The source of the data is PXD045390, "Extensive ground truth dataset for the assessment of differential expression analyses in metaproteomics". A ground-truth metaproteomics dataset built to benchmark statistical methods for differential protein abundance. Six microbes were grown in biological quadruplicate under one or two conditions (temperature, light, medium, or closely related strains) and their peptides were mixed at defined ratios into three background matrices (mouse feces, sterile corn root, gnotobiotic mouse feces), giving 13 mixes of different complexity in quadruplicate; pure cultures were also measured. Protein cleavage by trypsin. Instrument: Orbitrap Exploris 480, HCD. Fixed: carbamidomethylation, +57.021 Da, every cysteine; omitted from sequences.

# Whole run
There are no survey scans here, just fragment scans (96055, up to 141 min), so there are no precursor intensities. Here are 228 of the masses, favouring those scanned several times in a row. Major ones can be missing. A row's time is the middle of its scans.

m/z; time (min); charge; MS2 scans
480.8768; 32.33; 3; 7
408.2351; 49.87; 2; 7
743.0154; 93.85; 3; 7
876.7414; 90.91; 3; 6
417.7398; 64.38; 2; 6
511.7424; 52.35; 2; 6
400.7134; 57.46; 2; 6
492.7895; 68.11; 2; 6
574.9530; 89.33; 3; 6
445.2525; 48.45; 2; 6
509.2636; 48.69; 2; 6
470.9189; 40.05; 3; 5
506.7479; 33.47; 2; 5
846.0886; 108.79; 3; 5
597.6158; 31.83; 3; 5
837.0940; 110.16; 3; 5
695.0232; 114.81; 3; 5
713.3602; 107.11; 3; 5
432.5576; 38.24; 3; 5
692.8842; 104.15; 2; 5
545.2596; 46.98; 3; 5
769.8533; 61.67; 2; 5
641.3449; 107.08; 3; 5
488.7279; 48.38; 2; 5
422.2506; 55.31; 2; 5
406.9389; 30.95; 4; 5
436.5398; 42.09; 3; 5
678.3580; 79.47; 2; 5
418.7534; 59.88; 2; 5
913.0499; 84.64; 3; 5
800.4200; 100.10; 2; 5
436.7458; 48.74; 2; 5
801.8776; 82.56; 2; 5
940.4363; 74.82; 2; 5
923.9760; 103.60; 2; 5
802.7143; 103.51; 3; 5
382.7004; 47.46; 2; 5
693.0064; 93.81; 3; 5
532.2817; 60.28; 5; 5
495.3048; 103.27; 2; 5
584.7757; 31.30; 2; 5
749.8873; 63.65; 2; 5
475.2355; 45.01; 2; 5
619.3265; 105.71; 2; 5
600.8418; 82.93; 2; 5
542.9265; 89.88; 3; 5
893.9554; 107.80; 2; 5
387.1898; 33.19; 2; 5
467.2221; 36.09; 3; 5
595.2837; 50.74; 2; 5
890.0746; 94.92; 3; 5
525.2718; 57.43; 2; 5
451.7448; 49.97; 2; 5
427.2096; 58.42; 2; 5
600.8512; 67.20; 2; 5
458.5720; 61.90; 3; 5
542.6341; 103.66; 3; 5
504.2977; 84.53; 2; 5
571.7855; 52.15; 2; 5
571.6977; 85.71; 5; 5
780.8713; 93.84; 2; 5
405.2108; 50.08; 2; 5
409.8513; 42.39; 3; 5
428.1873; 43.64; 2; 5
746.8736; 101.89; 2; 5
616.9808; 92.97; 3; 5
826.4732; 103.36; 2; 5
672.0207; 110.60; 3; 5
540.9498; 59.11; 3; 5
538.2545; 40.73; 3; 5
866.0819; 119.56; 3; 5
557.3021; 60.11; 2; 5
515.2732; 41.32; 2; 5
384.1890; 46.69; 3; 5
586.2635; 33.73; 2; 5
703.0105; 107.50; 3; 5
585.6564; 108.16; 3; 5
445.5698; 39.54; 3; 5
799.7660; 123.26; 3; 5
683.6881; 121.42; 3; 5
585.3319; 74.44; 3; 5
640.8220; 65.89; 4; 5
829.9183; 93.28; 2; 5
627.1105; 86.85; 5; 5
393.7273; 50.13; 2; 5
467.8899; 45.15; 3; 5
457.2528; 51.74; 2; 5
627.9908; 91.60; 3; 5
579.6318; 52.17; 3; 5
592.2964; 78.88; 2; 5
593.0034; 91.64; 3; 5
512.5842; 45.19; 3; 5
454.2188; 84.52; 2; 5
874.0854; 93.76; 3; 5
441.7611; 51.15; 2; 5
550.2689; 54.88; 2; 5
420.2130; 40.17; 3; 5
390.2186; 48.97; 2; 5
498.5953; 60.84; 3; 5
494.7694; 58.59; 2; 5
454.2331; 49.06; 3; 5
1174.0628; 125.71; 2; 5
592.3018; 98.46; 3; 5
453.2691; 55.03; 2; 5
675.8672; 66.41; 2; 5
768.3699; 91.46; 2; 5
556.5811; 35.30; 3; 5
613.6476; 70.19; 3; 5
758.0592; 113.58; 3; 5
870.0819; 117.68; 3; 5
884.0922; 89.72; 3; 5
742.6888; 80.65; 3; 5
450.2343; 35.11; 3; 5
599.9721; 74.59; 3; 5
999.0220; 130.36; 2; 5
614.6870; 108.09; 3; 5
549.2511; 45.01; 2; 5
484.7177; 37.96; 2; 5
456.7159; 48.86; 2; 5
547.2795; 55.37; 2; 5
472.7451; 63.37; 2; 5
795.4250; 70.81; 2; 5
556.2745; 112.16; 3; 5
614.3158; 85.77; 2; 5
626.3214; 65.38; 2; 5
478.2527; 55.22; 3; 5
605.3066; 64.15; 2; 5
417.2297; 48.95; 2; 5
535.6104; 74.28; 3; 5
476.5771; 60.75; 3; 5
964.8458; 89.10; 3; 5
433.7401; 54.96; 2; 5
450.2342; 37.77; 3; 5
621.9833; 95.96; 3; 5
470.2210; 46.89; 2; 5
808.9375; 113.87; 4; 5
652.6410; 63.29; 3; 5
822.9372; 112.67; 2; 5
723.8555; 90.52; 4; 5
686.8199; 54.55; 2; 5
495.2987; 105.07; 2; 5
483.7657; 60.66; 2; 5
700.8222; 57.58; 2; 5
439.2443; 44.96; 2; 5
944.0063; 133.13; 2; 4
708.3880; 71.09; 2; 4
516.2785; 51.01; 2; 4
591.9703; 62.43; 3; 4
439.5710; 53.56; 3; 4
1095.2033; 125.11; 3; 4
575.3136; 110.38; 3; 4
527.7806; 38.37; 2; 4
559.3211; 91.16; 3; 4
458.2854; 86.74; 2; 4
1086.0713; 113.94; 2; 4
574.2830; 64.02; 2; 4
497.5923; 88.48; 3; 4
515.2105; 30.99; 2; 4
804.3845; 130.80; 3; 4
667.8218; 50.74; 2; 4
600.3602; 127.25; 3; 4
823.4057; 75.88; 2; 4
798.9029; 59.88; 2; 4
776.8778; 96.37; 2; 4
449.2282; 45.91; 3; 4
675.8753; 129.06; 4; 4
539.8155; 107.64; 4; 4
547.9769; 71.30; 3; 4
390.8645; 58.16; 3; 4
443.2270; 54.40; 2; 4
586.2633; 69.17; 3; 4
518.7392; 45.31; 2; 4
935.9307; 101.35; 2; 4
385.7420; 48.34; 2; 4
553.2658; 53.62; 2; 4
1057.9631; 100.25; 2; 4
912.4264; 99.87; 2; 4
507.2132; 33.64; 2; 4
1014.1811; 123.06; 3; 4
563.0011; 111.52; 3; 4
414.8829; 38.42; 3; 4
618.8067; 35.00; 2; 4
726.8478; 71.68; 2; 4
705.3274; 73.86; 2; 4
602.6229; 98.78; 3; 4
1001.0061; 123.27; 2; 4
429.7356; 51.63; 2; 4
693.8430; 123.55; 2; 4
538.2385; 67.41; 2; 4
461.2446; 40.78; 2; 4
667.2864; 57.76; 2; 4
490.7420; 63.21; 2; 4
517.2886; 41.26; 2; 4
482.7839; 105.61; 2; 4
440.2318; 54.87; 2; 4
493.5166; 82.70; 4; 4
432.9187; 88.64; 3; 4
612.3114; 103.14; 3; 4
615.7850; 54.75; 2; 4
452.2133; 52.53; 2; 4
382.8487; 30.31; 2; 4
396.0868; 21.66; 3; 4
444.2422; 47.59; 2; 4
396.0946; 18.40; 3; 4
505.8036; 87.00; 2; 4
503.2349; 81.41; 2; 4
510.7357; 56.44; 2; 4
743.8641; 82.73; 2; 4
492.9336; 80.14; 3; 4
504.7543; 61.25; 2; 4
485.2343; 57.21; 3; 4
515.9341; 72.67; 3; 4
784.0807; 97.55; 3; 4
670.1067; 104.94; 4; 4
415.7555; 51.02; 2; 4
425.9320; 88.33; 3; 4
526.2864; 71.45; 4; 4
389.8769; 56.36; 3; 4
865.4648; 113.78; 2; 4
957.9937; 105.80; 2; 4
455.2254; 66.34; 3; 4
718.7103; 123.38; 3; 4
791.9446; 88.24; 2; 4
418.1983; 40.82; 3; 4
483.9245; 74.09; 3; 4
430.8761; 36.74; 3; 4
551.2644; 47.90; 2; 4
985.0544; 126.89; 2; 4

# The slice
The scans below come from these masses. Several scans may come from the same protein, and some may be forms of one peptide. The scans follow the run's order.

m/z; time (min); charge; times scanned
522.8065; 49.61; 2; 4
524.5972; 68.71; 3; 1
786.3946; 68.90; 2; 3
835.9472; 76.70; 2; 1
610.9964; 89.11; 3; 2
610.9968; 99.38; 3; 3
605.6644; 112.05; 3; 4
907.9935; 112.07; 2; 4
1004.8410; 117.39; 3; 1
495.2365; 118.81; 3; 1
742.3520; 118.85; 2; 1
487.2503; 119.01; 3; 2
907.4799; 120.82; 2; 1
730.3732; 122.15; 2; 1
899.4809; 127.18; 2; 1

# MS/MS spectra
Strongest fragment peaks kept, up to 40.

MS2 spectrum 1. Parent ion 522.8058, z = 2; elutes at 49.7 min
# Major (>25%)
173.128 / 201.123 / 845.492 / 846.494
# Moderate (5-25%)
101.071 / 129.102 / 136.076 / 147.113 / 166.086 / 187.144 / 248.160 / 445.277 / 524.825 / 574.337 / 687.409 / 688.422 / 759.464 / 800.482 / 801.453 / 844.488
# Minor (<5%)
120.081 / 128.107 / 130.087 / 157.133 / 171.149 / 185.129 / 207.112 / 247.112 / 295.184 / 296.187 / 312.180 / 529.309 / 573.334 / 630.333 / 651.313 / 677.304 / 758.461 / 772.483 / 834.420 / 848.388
Hits:
1. TVSALQAQVK - 0.90
Protein: Exported nodulation like protein (nodT2, Q1MCG5, Rhizobium johnstonii)
Labelled peaks: 147.113: y1+ | 445.277: y4+ | 573.334: y5+ | 844.488: y8+ | 201.123: b2+ | 129.102: y1-H2O+ | 130.087: y1-NH3+ | 173.128: a2+ | 101.071: imm(Q)

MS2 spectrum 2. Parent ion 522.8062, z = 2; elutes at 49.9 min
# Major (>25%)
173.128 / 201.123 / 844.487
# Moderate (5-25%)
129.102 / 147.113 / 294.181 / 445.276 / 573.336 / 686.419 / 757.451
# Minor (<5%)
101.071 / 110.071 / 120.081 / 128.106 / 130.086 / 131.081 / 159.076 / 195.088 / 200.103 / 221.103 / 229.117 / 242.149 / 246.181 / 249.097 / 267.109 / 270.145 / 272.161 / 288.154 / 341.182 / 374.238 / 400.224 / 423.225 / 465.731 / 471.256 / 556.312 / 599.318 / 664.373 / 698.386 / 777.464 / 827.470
The same precursor as scan 1 and at about the same time. The peaks in common include scan 1's b2+, y1+, y4+, y5+ and y8+.
Hits:
1. TVSALQAQVK - 0.99
Protein: Exported nodulation like protein (nodT2, Q1MCG5, Rhizobium johnstonii)
Labelled peaks: 147.113: y1+ | 246.181: y2+ | 374.238: y3+ | 445.276: y4+ | 573.336: y5+ | 686.419: y6+ | 757.451: y7+ | 844.487: y8+ | 201.123: b2+ | 288.154: b3+ | 129.102: y1-H2O+ | 130.086: y1-NH3+ | 556.312: y5-NH3+ | 827.470: y8-NH3+ | 270.145: b3-H2O+ | 341.182: b4-H2O+ | 173.128: a2+ | 131.081: internal SA-CO | 159.076: internal SA | 200.103: internal QA | 242.149: internal LQ | 272.161: internal SAL | 101.071: imm(Q)

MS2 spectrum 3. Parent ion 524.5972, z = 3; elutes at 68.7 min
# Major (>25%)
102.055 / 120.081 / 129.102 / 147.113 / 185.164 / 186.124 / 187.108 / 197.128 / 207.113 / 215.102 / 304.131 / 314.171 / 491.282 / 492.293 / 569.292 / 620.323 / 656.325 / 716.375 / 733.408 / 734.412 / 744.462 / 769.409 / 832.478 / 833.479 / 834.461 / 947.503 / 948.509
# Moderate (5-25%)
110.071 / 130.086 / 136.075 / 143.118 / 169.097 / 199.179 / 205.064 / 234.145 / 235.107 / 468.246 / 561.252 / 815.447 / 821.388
Hits:
1. TTQETLELSTASYK - 0.90
Protein: Exported nodulation like protein (nodT2, Q1MCG5, Rhizobium johnstonii)
Labelled peaks: 147.113: y1+ | 468.246: y4+ | 569.292: y5+ | 656.325: y6+ | 769.409: y7+ | 561.252: b5+ | 129.102: y1-H2O+ | 130.086: y1-NH3+ | 102.055: imm(E) | 136.075: imm(Y)
Likely co-fragmented peptide: VDVLEGSLSK/2 at m/z 523.79, with 215.102: b2+ | 234.145: y2+ | 314.171: b3+ | 491.282: y5+ | 620.323: y6+ | 733.408: y7+ | 832.478: y8+ | 947.503: y9+

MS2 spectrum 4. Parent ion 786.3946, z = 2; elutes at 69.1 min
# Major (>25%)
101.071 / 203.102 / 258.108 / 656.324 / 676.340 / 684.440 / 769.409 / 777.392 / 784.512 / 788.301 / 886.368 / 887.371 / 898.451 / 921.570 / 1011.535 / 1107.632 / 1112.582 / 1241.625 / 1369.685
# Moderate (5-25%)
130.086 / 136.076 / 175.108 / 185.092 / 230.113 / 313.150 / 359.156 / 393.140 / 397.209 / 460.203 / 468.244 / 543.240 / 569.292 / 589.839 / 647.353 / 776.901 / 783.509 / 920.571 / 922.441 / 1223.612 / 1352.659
The same neutral mass as scan 3, at another charge and at about the same time. Recurring here: that scan's y4+, y5+, y6+ and y7+.
Hits:
1. TTQETLELSTASYK - 0.99
Protein: Exported nodulation like protein (nodT2, Q1MCG5, Rhizobium johnstonii)
Labelled peaks: 397.209: y3+ | 468.244: y4+ | 569.292: y5+ | 656.324: y6+ | 769.409: y7+ | 898.451: y8+ | 1011.535: y9+ | 1112.582: y10+ | 1241.625: y11+ | 1369.685: y12+ | 203.102: b2+ | 460.203: b4+ | 130.086: y1-NH3+ | 1223.612: y11-H2O+ | 1352.659: y12-NH3+ | 676.340: y12-H2O++ | 185.092: b2-H2O+ | 313.150: b3-H2O+ | 543.240: b5-H2O+ | 175.108: a2+ | 777.392: precursor-H2O++ | 230.113: internal TQ | 258.108: internal QE | 359.156: internal TQE | 101.071: imm(Q) | 136.076: imm(Y)

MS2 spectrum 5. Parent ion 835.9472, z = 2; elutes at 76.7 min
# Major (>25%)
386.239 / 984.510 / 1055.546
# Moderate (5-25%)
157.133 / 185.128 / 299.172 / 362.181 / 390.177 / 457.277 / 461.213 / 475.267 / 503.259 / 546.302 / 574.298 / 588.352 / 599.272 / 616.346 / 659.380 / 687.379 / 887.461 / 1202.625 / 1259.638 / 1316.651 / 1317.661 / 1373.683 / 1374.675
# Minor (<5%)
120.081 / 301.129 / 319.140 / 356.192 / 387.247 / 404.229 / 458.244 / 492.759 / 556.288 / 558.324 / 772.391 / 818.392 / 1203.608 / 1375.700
Hits:
1. IAIGGGFAPGGNTTAPAAK - 0.99
Protein: Exported nodulation like protein (nodT2, Q1MCG5, Rhizobium johnstonii)
Labelled peaks: 386.239: y4+ | 457.277: y5+ | 558.324: y6+ | 659.380: y7+ | 887.461: y10+ | 984.510: y11+ | 492.759: y11++ | 1055.546: y12+ | 1202.625: y13+ | 1259.638: y14+ | 1316.651: y15+ | 1373.683: y16+ | 185.128: b2+ | 616.346: b7+ | 687.379: b8+ | 157.133: a2+ | 588.352: a7+ | 299.172: internal AIGG | 319.140: internal GGGF | 120.081: imm(F) | 1317.661: y15+ isotope | 1374.675: y16+ isotope

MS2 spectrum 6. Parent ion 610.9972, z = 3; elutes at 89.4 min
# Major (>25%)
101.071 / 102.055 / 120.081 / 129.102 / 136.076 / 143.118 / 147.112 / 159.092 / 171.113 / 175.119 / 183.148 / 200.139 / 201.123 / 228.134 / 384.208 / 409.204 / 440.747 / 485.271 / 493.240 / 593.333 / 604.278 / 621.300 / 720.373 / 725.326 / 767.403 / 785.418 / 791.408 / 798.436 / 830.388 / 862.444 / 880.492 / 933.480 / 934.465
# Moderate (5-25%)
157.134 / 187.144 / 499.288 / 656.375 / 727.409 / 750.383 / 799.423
Hits:
1. QVSLAQASLAAAVQQM[+15.9949]AK - 0.99
Protein: Exported nodulation like protein (nodT2, Q1MCG5, Rhizobium johnstonii)
Labelled peaks: 147.112: y1+ | 493.240: y4+ | 621.300: y5+ | 720.373: y6+ | 791.408: y7+ | 862.444: y8+ | 933.480: y9+ | 228.134: b2+ | 499.288: b5+ | 785.418: b8+ | 129.102: y1-H2O+ | 201.123: y2-NH3+ | 604.278: y5-NH3+ | 656.375: y6-CH4SO+ | 727.409: y7-CH4SO+ | 767.403: b8-H2O+ | 880.492: b9-H2O+ | 101.071: a1+ | 200.139: a2+ | 143.118: internal AV-CO | 171.113: internal AV

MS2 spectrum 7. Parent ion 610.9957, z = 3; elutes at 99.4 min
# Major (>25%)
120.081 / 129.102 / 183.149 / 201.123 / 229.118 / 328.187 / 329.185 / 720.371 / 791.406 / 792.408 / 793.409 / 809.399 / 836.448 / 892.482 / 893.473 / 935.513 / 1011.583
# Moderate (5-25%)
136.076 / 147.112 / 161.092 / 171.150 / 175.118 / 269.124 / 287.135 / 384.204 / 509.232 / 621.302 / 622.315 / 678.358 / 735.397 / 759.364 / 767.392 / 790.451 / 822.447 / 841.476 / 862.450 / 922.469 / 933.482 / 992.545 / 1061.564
The same precursor as scan 6, but 10 min later. Recurring here: scan 6's y1+, y5+, y6+, y7+, y8+ and y9+.
Hits:
1. QVSLAQASLAAAVQQM[+15.9949]AK - 0.90
Protein: Exported nodulation like protein (nodT2, Q1MCG5, Rhizobium johnstonii)
Labelled peaks: 147.112: y1+ | 621.302: y5+ | 720.371: y6+ | 791.406: y7+ | 862.450: y8+ | 933.482: y9+ | 129.102: y1-H2O+ | 201.123: y2-NH3+ | 269.124: internal QAS-H2O | 287.135: internal QAS | 792.408: y7+ isotope

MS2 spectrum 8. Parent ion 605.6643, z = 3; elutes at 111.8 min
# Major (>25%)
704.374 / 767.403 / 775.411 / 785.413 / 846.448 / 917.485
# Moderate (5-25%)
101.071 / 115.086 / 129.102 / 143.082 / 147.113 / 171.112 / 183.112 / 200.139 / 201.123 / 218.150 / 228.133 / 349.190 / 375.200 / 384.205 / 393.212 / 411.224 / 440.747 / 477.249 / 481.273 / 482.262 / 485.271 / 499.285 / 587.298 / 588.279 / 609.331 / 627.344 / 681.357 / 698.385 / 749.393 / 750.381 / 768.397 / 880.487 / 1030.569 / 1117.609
Compared with scan 7, this peptide measures about 15.99 Da lighter. Recurring here: that scan's y1+. Moved by the same mass: that scan's y6+ to 704.374, y7+ to 775.411, y8+ to 846.448, y9+ to 917.485.
Hits:
1. QVSLAQASLAAAVQQMAK - 0.99
Protein: Exported nodulation like protein (nodT2, Q1MCG5, Rhizobium johnstonii)
Labelled peaks: 147.113: y1+ | 218.150: y2+ | 349.190: y3+ | 477.249: y4+ | 704.374: y6+ | 775.411: y7+ | 846.448: y8+ | 917.485: y9+ | 1030.569: y10+ | 1117.609: y11+ | 228.133: b2+ | 499.285: b5+ | 627.344: b6+ | 698.385: b7+ | 785.413: b8+ | 129.102: y1-H2O+ | 201.123: y2-NH3+ | 588.279: y5-NH3+ | 411.224: b4-NH3+ | 481.273: b5-H2O+ | 482.262: b5-NH3+ | 609.331: b6-H2O+ | 681.357: b7-NH3+ | 767.403: b8-H2O+ | 880.487: b9-H2O+ | 101.071: a1+ | 200.139: a2+ | 115.086: internal AA-CO | 143.082: internal AA | 171.112: internal AV

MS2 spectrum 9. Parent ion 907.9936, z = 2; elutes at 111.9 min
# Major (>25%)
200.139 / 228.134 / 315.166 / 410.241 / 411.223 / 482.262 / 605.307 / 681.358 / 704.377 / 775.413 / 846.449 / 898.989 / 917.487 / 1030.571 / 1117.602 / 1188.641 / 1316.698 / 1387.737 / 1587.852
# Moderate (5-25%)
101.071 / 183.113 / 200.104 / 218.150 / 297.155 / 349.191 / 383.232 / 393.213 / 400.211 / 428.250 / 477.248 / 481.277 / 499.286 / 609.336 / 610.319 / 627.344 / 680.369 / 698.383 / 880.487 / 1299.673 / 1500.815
Same neutral mass as scan 8, at another charge and at about the same time. Shared peaks include that scan's y3+, y4+, y6+, y7+, y8+, y9+, y10+ and y11+.
Hits:
1. QVSLAQASLAAAVQQMAK - 0.99
Protein: Exported nodulation like protein (nodT2, Q1MCG5, Rhizobium johnstonii)
Labelled peaks: 218.150: y2+ | 349.191: y3+ | 477.248: y4+ | 605.307: y5+ | 704.377: y6+ | 775.413: y7+ | 846.449: y8+ | 917.487: y9+ | 1030.571: y10+ | 1117.602: y11+ | 1188.641: y12+ | 1316.698: y13+ | 1387.737: y14+ | 1500.815: y15+ | 1587.852: y16+ | 228.134: b2+ | 315.166: b3+ | 428.250: b4+ | 499.286: b5+ | 627.344: b6+ | 698.383: b7+ | 1299.673: y13-NH3+ | 297.155: b3-H2O+ | 410.241: b4-H2O+ | 411.223: b4-NH3+ | 481.277: b5-H2O+ | 482.262: b5-NH3+ | 609.336: b6-H2O+ | 610.319: b6-NH3+ | 680.369: b7-H2O+ | 681.358: b7-NH3+ | 880.487: b9-H2O+ | 101.071: a1+ | 200.139: a2+ | 898.989: precursor-H2O++ | 200.104: internal AQ

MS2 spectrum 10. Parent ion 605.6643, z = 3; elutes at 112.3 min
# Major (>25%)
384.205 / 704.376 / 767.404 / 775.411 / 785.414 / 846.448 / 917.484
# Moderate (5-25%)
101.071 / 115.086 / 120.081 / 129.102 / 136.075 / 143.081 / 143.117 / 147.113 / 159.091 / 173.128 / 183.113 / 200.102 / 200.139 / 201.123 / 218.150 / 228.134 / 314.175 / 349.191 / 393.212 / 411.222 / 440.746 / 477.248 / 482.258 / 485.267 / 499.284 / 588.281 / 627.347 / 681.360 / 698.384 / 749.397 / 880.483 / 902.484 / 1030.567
Same precursor as scan 8 and at about the same time. The peaks in common include scan 8's y2+, y3+, y4+, y6+, y7+, y8+, y9+ and y10+.
Hits:
1. QVSLAQASLAAAVQQMAK - 0.99
Protein: Exported nodulation like protein (nodT2, Q1MCG5, Rhizobium johnstonii)
Labelled peaks: 147.113: y1+ | 218.150: y2+ | 349.191: y3+ | 477.248: y4+ | 704.376: y6+ | 775.411: y7+ | 846.448: y8+ | 917.484: y9+ | 1030.567: y10+ | 228.134: b2+ | 499.284: b5+ | 627.347: b6+ | 698.384: b7+ | 785.414: b8+ | 129.102: y1-H2O+ | 201.123: y2-NH3+ | 588.281: y5-NH3+ | 411.222: b4-NH3+ | 482.258: b5-NH3+ | 681.360: b7-NH3+ | 767.404: b8-H2O+ | 880.483: b9-H2O+ | 101.071: a1+ | 200.139: a2+ | 115.086: internal AA-CO | 143.081: internal AA | 200.102: internal AQ

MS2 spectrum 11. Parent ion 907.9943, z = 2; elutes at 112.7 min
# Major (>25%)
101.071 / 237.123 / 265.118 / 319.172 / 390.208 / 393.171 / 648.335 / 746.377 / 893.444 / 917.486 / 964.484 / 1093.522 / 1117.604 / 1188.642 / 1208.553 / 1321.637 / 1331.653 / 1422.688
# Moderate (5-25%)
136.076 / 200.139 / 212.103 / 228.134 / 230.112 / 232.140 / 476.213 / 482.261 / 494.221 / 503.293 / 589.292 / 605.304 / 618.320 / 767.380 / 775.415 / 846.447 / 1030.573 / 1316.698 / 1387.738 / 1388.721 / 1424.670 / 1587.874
Same precursor as scan 9. Recurring here: scan 9's y7+, y8+, y9+, y10+, y11+, y12+, y13+ and y14+.
Hits:
1. QVSLAQASLAAAVQQMAK - 0.99
Protein: Exported nodulation like protein (nodT2, Q1MCG5, Rhizobium johnstonii)
Labelled peaks: 605.304: y5+ | 775.415: y7+ | 846.447: y8+ | 917.486: y9+ | 1030.573: y10+ | 1117.604: y11+ | 1188.642: y12+ | 1316.698: y13+ | 1387.738: y14+ | 228.134: b2+ | 482.261: b5-NH3+ | 101.071: a1+ | 200.139: a2+
Likely co-fragmented peptide: TYQTLDEAFQDLASGR/2 at m/z 907.93, with 232.140: y2+ | 265.118: b2+ | 319.172: y3+ | 390.208: y4+ | 494.221: b4+ | 503.293: y5+ | 618.320: y6+ | 746.377: y7+ | 893.444: y8+ | 964.484: y9+ | 1093.522: y10+ | 1208.553: y11+ | 1321.637: y12+ | 1422.688: y13+

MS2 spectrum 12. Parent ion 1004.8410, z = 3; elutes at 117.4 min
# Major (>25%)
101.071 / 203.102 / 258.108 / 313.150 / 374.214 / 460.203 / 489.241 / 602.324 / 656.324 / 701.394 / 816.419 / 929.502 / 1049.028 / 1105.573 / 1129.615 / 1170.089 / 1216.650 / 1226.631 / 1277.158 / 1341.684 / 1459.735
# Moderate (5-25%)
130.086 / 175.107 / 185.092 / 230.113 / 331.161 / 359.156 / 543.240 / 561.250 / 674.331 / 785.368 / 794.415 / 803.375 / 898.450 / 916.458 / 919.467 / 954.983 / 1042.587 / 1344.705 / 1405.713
Hits:
1. TTQETLELSTASYKDGASSLLDVLDAQR - 0.99
Protein: Exported nodulation like protein (nodT2, Q1MCG5, Rhizobium johnstonii)
Labelled peaks: 374.214: y3+ | 489.241: y4+ | 602.324: y5+ | 701.394: y6+ | 816.419: y7+ | 929.502: y8+ | 1042.587: y9+ | 1129.615: y10+ | 1216.650: y11+ | 1344.705: y13+ | 1459.735: y14+ | 794.415: y15++ | 919.467: y17++ | 954.983: y18++ | 1049.028: y20++ | 1105.573: y21++ | 1170.089: y22++ | 1226.631: y23++ | 1277.158: y24++ | 1341.684: y25++ | 1405.713: y26++ | 203.102: b2+ | 331.161: b3+ | 460.203: b4+ | 561.250: b5+ | 674.331: b6+ | 803.375: b7+ | 916.458: b8+ | 185.092: b2-H2O+ | 313.150: b3-H2O+ | 543.240: b5-H2O+ | 656.324: b6-H2O+ | 785.368: b7-H2O+ | 898.450: b8-H2O+ | 175.107: a2+ | 230.113: internal TQ | 258.108: internal QE | 359.156: internal TQE | 101.071: imm(Q)

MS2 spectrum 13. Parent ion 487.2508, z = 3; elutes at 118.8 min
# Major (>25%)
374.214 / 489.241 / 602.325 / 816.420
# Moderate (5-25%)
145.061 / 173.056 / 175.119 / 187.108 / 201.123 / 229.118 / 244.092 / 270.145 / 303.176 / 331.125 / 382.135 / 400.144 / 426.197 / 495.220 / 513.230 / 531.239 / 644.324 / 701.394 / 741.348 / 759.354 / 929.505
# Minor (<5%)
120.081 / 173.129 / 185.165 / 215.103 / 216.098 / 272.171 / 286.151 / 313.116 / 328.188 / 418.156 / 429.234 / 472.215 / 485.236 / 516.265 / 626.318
Compared with scan 12, the neutral mass is about 1552.77 Da lighter. Shared peaks include that scan's y3+, y4+, y5+, y6+, y7+ and y8+.
Hits:
1. DGASSLLDVLDAQR - 0.99
Protein: Exported nodulation like protein (nodT2, Q1MCG5, Rhizobium johnstonii)
Labelled peaks: 175.119: y1+ | 303.176: y2+ | 374.214: y3+ | 489.241: y4+ | 602.325: y5+ | 701.394: y6+ | 816.420: y7+ | 929.505: y8+ | 173.056: b2+ | 244.092: b3+ | 331.125: b4+ | 418.156: b5+ | 531.239: b6+ | 644.324: b7+ | 759.354: b8+ | 286.151: y2-NH3+ | 472.215: y4-NH3+ | 313.116: b4-H2O+ | 400.144: b5-H2O+ | 513.230: b6-H2O+ | 626.318: b7-H2O+ | 145.061: a2+ | 216.098: a3+ | 173.129: internal SL-CO | 187.108: internal DV-CO | 201.123: internal SL | 215.103: internal DV | 229.118: internal LD | 328.188: internal LDV | 429.234: internal SLLD

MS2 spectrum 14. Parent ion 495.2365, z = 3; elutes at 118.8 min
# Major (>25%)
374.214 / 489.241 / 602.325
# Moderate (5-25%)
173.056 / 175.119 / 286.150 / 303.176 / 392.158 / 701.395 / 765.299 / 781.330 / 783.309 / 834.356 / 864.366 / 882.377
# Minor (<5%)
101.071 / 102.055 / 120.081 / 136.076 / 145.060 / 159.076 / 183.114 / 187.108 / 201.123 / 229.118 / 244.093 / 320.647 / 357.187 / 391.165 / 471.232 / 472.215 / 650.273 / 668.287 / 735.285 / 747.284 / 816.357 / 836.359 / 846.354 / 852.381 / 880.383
Relative to scan 13, the neutral mass is about 23.96 Da heavier. The peaks in common include scan 13's b2+, b3+, y1+, y2+, y3+, y4+, y5+ and y6+. Moved by the same mass: that scan's b8+ to 783.309.
Hits:
1. DGASSLLDVLDAQR + an aluminium ion in place of three protons (+23.958 Da) (site open) - 0.90
Protein: Exported nodulation like protein (nodT2, Q1MCG5, Rhizobium johnstonii)
Labelled peaks: 175.119: y1+ | 303.176: y2+ | 374.214: y3+ | 489.241: y4+ | 602.325: y5+ | 701.395: y6+ | 173.056: b2+ | 244.093: b3+ | 783.309: b8+ | 882.377: b9+ | 286.150: y2-NH3+ | 357.187: y3-NH3+ | 471.232: y4-H2O+ | 472.215: y4-NH3+ | 765.299: b8-H2O+ | 864.366: b9-H2O+ | 145.060: a2+ | 159.076: internal AS | 183.114: internal SL-H2O | 201.123: internal SL | 229.118: internal LD | 101.071: imm(Q)

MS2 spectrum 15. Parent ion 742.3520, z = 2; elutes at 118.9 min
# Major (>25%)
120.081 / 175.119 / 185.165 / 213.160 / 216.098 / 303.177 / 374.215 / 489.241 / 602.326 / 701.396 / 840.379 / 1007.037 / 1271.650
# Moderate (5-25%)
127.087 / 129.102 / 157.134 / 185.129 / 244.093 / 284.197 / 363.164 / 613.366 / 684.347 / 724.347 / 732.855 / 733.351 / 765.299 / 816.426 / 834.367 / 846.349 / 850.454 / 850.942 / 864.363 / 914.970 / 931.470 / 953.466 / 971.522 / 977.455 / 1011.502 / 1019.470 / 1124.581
Same neutral mass as scan 14, at another charge and at about the same time. Shared peaks include scan 14's b3+, y1+, y2+, y3+, y4+, y5+ and y6+.
Hits:
1. DGASSLLDVLDAQR with an aluminium ion in place of three protons (+23.958 Da); the site is not settled - 0.90
Protein: Exported nodulation like protein (nodT2, Q1MCG5, Rhizobium johnstonii)
Labelled peaks: 175.119: y1+ | 303.177: y2+ | 374.215: y3+ | 489.241: y4+ | 602.326: y5+ | 701.396: y6+ | 840.379: y7+ | 953.466: y8+ | 244.093: b3+ | 765.299: b8-H2O+ | 864.363: b9-H2O+ | 977.455: b10-H2O+ | 216.098: a3+ | 733.351: precursor-H2O++ | 185.165: internal VL-CO | 213.160: internal VL

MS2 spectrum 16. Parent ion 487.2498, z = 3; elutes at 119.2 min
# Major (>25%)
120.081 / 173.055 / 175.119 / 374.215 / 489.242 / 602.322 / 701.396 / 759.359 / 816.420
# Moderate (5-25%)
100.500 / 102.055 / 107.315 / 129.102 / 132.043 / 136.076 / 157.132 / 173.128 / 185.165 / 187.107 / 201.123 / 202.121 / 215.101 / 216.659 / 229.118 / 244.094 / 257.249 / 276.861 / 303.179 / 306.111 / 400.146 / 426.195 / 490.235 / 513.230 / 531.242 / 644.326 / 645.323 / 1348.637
The same precursor as scan 13 and at about the same time. Shared peaks include scan 13's b8+, y1+, y2+, y3+, y4+, y5+, y6+ and y7+.
Hits:
1. DGASSLLDVLDAQR - 0.99
Protein: Exported nodulation like protein (nodT2, Q1MCG5, Rhizobium johnstonii)
Labelled peaks: 175.119: y1+ | 303.179: y2+ | 374.215: y3+ | 489.242: y4+ | 602.322: y5+ | 701.396: y6+ | 816.420: y7+ | 173.055: b2+ | 244.094: b3+ | 531.242: b6+ | 644.326: b7+ | 759.359: b8+ | 400.146: b5-H2O+ | 513.230: b6-H2O+ | 173.128: internal SL-CO | 187.107: internal DV-CO | 201.123: internal SL | 215.101: internal DV | 229.118: internal LD

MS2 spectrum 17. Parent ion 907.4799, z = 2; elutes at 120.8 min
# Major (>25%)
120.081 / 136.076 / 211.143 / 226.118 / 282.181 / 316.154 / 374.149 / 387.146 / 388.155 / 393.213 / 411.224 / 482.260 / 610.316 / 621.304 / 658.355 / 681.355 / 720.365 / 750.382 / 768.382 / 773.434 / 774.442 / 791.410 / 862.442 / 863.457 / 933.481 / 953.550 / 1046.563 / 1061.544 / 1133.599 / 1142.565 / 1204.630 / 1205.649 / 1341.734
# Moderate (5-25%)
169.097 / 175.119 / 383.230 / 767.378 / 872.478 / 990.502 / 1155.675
Against scan 7, this peptide measures about 17.02 Da lighter. Recurring here: that scan's y5+, y6+, y7+, y8+ and y9+.
Hits:
1. [-17.0265]-QVSLAQASLAAAVQQM[+15.9949]AK - 0.99
Protein: Exported nodulation like protein (nodT2, Q1MCG5, Rhizobium johnstonii)
Labelled peaks: 621.304: y5+ | 720.365: y6+ | 791.410: y7+ | 862.442: y8+ | 933.481: y9+ | 1046.563: y10+ | 1133.599: y11+ | 1204.630: y12+ | 411.224: b4+ | 482.260: b5+ | 610.316: b6+ | 681.355: b7+ | 768.382: b8+ | 393.213: b4-H2O+ | 750.382: b8-H2O+ | 863.457: b9-H2O+ | 383.230: a4+

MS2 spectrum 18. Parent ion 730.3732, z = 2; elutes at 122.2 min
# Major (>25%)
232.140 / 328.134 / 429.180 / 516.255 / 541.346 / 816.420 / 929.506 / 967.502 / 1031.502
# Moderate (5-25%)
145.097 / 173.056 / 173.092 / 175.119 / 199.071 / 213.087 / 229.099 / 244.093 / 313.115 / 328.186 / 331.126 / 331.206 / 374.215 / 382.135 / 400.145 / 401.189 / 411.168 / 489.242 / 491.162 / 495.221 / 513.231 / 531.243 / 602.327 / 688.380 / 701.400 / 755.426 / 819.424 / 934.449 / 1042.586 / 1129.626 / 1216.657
Same neutral mass as scan 13, at another charge, but 3 min later. The peaks in common include that scan's b6+, y1+, y3+, y4+, y5+, y6+, y7+ and y8+.
Hits:
1. DGASSLLDVLDAQR - 0.99
Protein: Exported nodulation like protein (nodT2, Q1MCG5, Rhizobium johnstonii)
Labelled peaks: 175.119: y1+ | 374.215: y3+ | 489.242: y4+ | 602.327: y5+ | 701.400: y6+ | 816.420: y7+ | 929.506: y8+ | 1042.586: y9+ | 1129.626: y10+ | 1216.657: y11+ | 173.056: b2+ | 244.093: b3+ | 331.126: b4+ | 531.243: b6+ | 313.115: b4-H2O+ | 400.145: b5-H2O+ | 513.231: b6-H2O+ | 328.186: internal LDV

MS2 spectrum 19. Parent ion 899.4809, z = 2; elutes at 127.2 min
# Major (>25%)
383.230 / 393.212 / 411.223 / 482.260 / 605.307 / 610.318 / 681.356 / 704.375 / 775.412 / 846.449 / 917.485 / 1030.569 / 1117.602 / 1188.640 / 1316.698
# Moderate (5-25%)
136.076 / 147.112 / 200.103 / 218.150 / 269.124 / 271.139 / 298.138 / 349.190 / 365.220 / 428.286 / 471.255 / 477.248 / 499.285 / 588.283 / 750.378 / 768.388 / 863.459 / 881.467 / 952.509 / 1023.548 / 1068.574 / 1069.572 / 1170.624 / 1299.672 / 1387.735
Relative to scan 17, this peptide measures about 16.00 Da lighter. Shared peaks include that scan's b4+, b5+, b6+, b7+ and b8+. Shifted by that mass: scan 17's y5+ to 605.307, y6+ to 704.375, y7+ to 775.412, y8+ to 846.449, y9+ to 917.485.
Hits:
1. [-17.0265]-QVSLAQASLAAAVQQMAK - 0.99
Protein: Exported nodulation like protein (nodT2, Q1MCG5, Rhizobium johnstonii)
Labelled peaks: 147.112: y1+ | 218.150: y2+ | 349.190: y3+ | 477.248: y4+ | 605.307: y5+ | 704.375: y6+ | 775.412: y7+ | 846.449: y8+ | 917.485: y9+ | 1030.569: y10+ | 1117.602: y11+ | 1188.640: y12+ | 1316.698: y13+ | 1387.735: y14+ | 298.138: b3+ | 411.223: b4+ | 482.260: b5+ | 610.318: b6+ | 681.356: b7+ | 768.388: b8+ | 881.467: b9+ | 952.509: b10+ | 1023.548: b11+ | 588.283: y5-NH3+ | 1170.624: y12-H2O+ | 1299.672: y13-NH3+ | 393.212: b4-H2O+ | 750.378: b8-H2O+ | 863.459: b9-H2O+ | 383.230: a4+ | 200.103: internal AQ | 271.139: internal AQA

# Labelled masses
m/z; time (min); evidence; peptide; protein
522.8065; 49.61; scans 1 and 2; TVSALQAQVK; nodT2
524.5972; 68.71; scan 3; TTQETLELSTASYK; nodT2
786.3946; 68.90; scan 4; TTQETLELSTASYK; nodT2
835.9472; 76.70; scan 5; IAIGGGFAPGGNTTAPAAK; nodT2
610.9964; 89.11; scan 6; QVSLAQASLAAAVQQM[+15.9949]AK; nodT2
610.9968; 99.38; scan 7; QVSLAQASLAAAVQQM[+15.9949]AK; nodT2
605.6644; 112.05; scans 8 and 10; QVSLAQASLAAAVQQMAK; nodT2
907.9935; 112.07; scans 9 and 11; QVSLAQASLAAAVQQMAK; nodT2
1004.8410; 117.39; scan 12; TTQETLELSTASYKDGASSLLDVLDAQR; nodT2
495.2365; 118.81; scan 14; DGASSLLDVLDAQR with an aluminium ion in place of three protons (+23.958 Da) (unlocalised); nodT2
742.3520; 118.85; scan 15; DGASSLLDVLDAQR and an aluminium ion in place of three protons (+23.958 Da), position not fixed by the fragments; nodT2
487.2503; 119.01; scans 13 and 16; DGASSLLDVLDAQR; nodT2
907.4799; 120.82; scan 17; [-17.0265]-QVSLAQASLAAAVQQM[+15.9949]AK; nodT2
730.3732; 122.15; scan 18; DGASSLLDVLDAQR; nodT2
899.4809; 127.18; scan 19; [-17.0265]-QVSLAQASLAAAVQQMAK; nodT2

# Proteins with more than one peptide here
- Scans 1, 2, 3, 4, 5, 6, 7, 8, 9, 10, 11, 12, 13, 14, 15, 16, 17, 18 and 19: 6 peptides of Exported nodulation like protein (nodT2, Q1MCG5, Rhizobium johnstonii). These scans cover residues 391-446 and 453-471 of its 477 residues.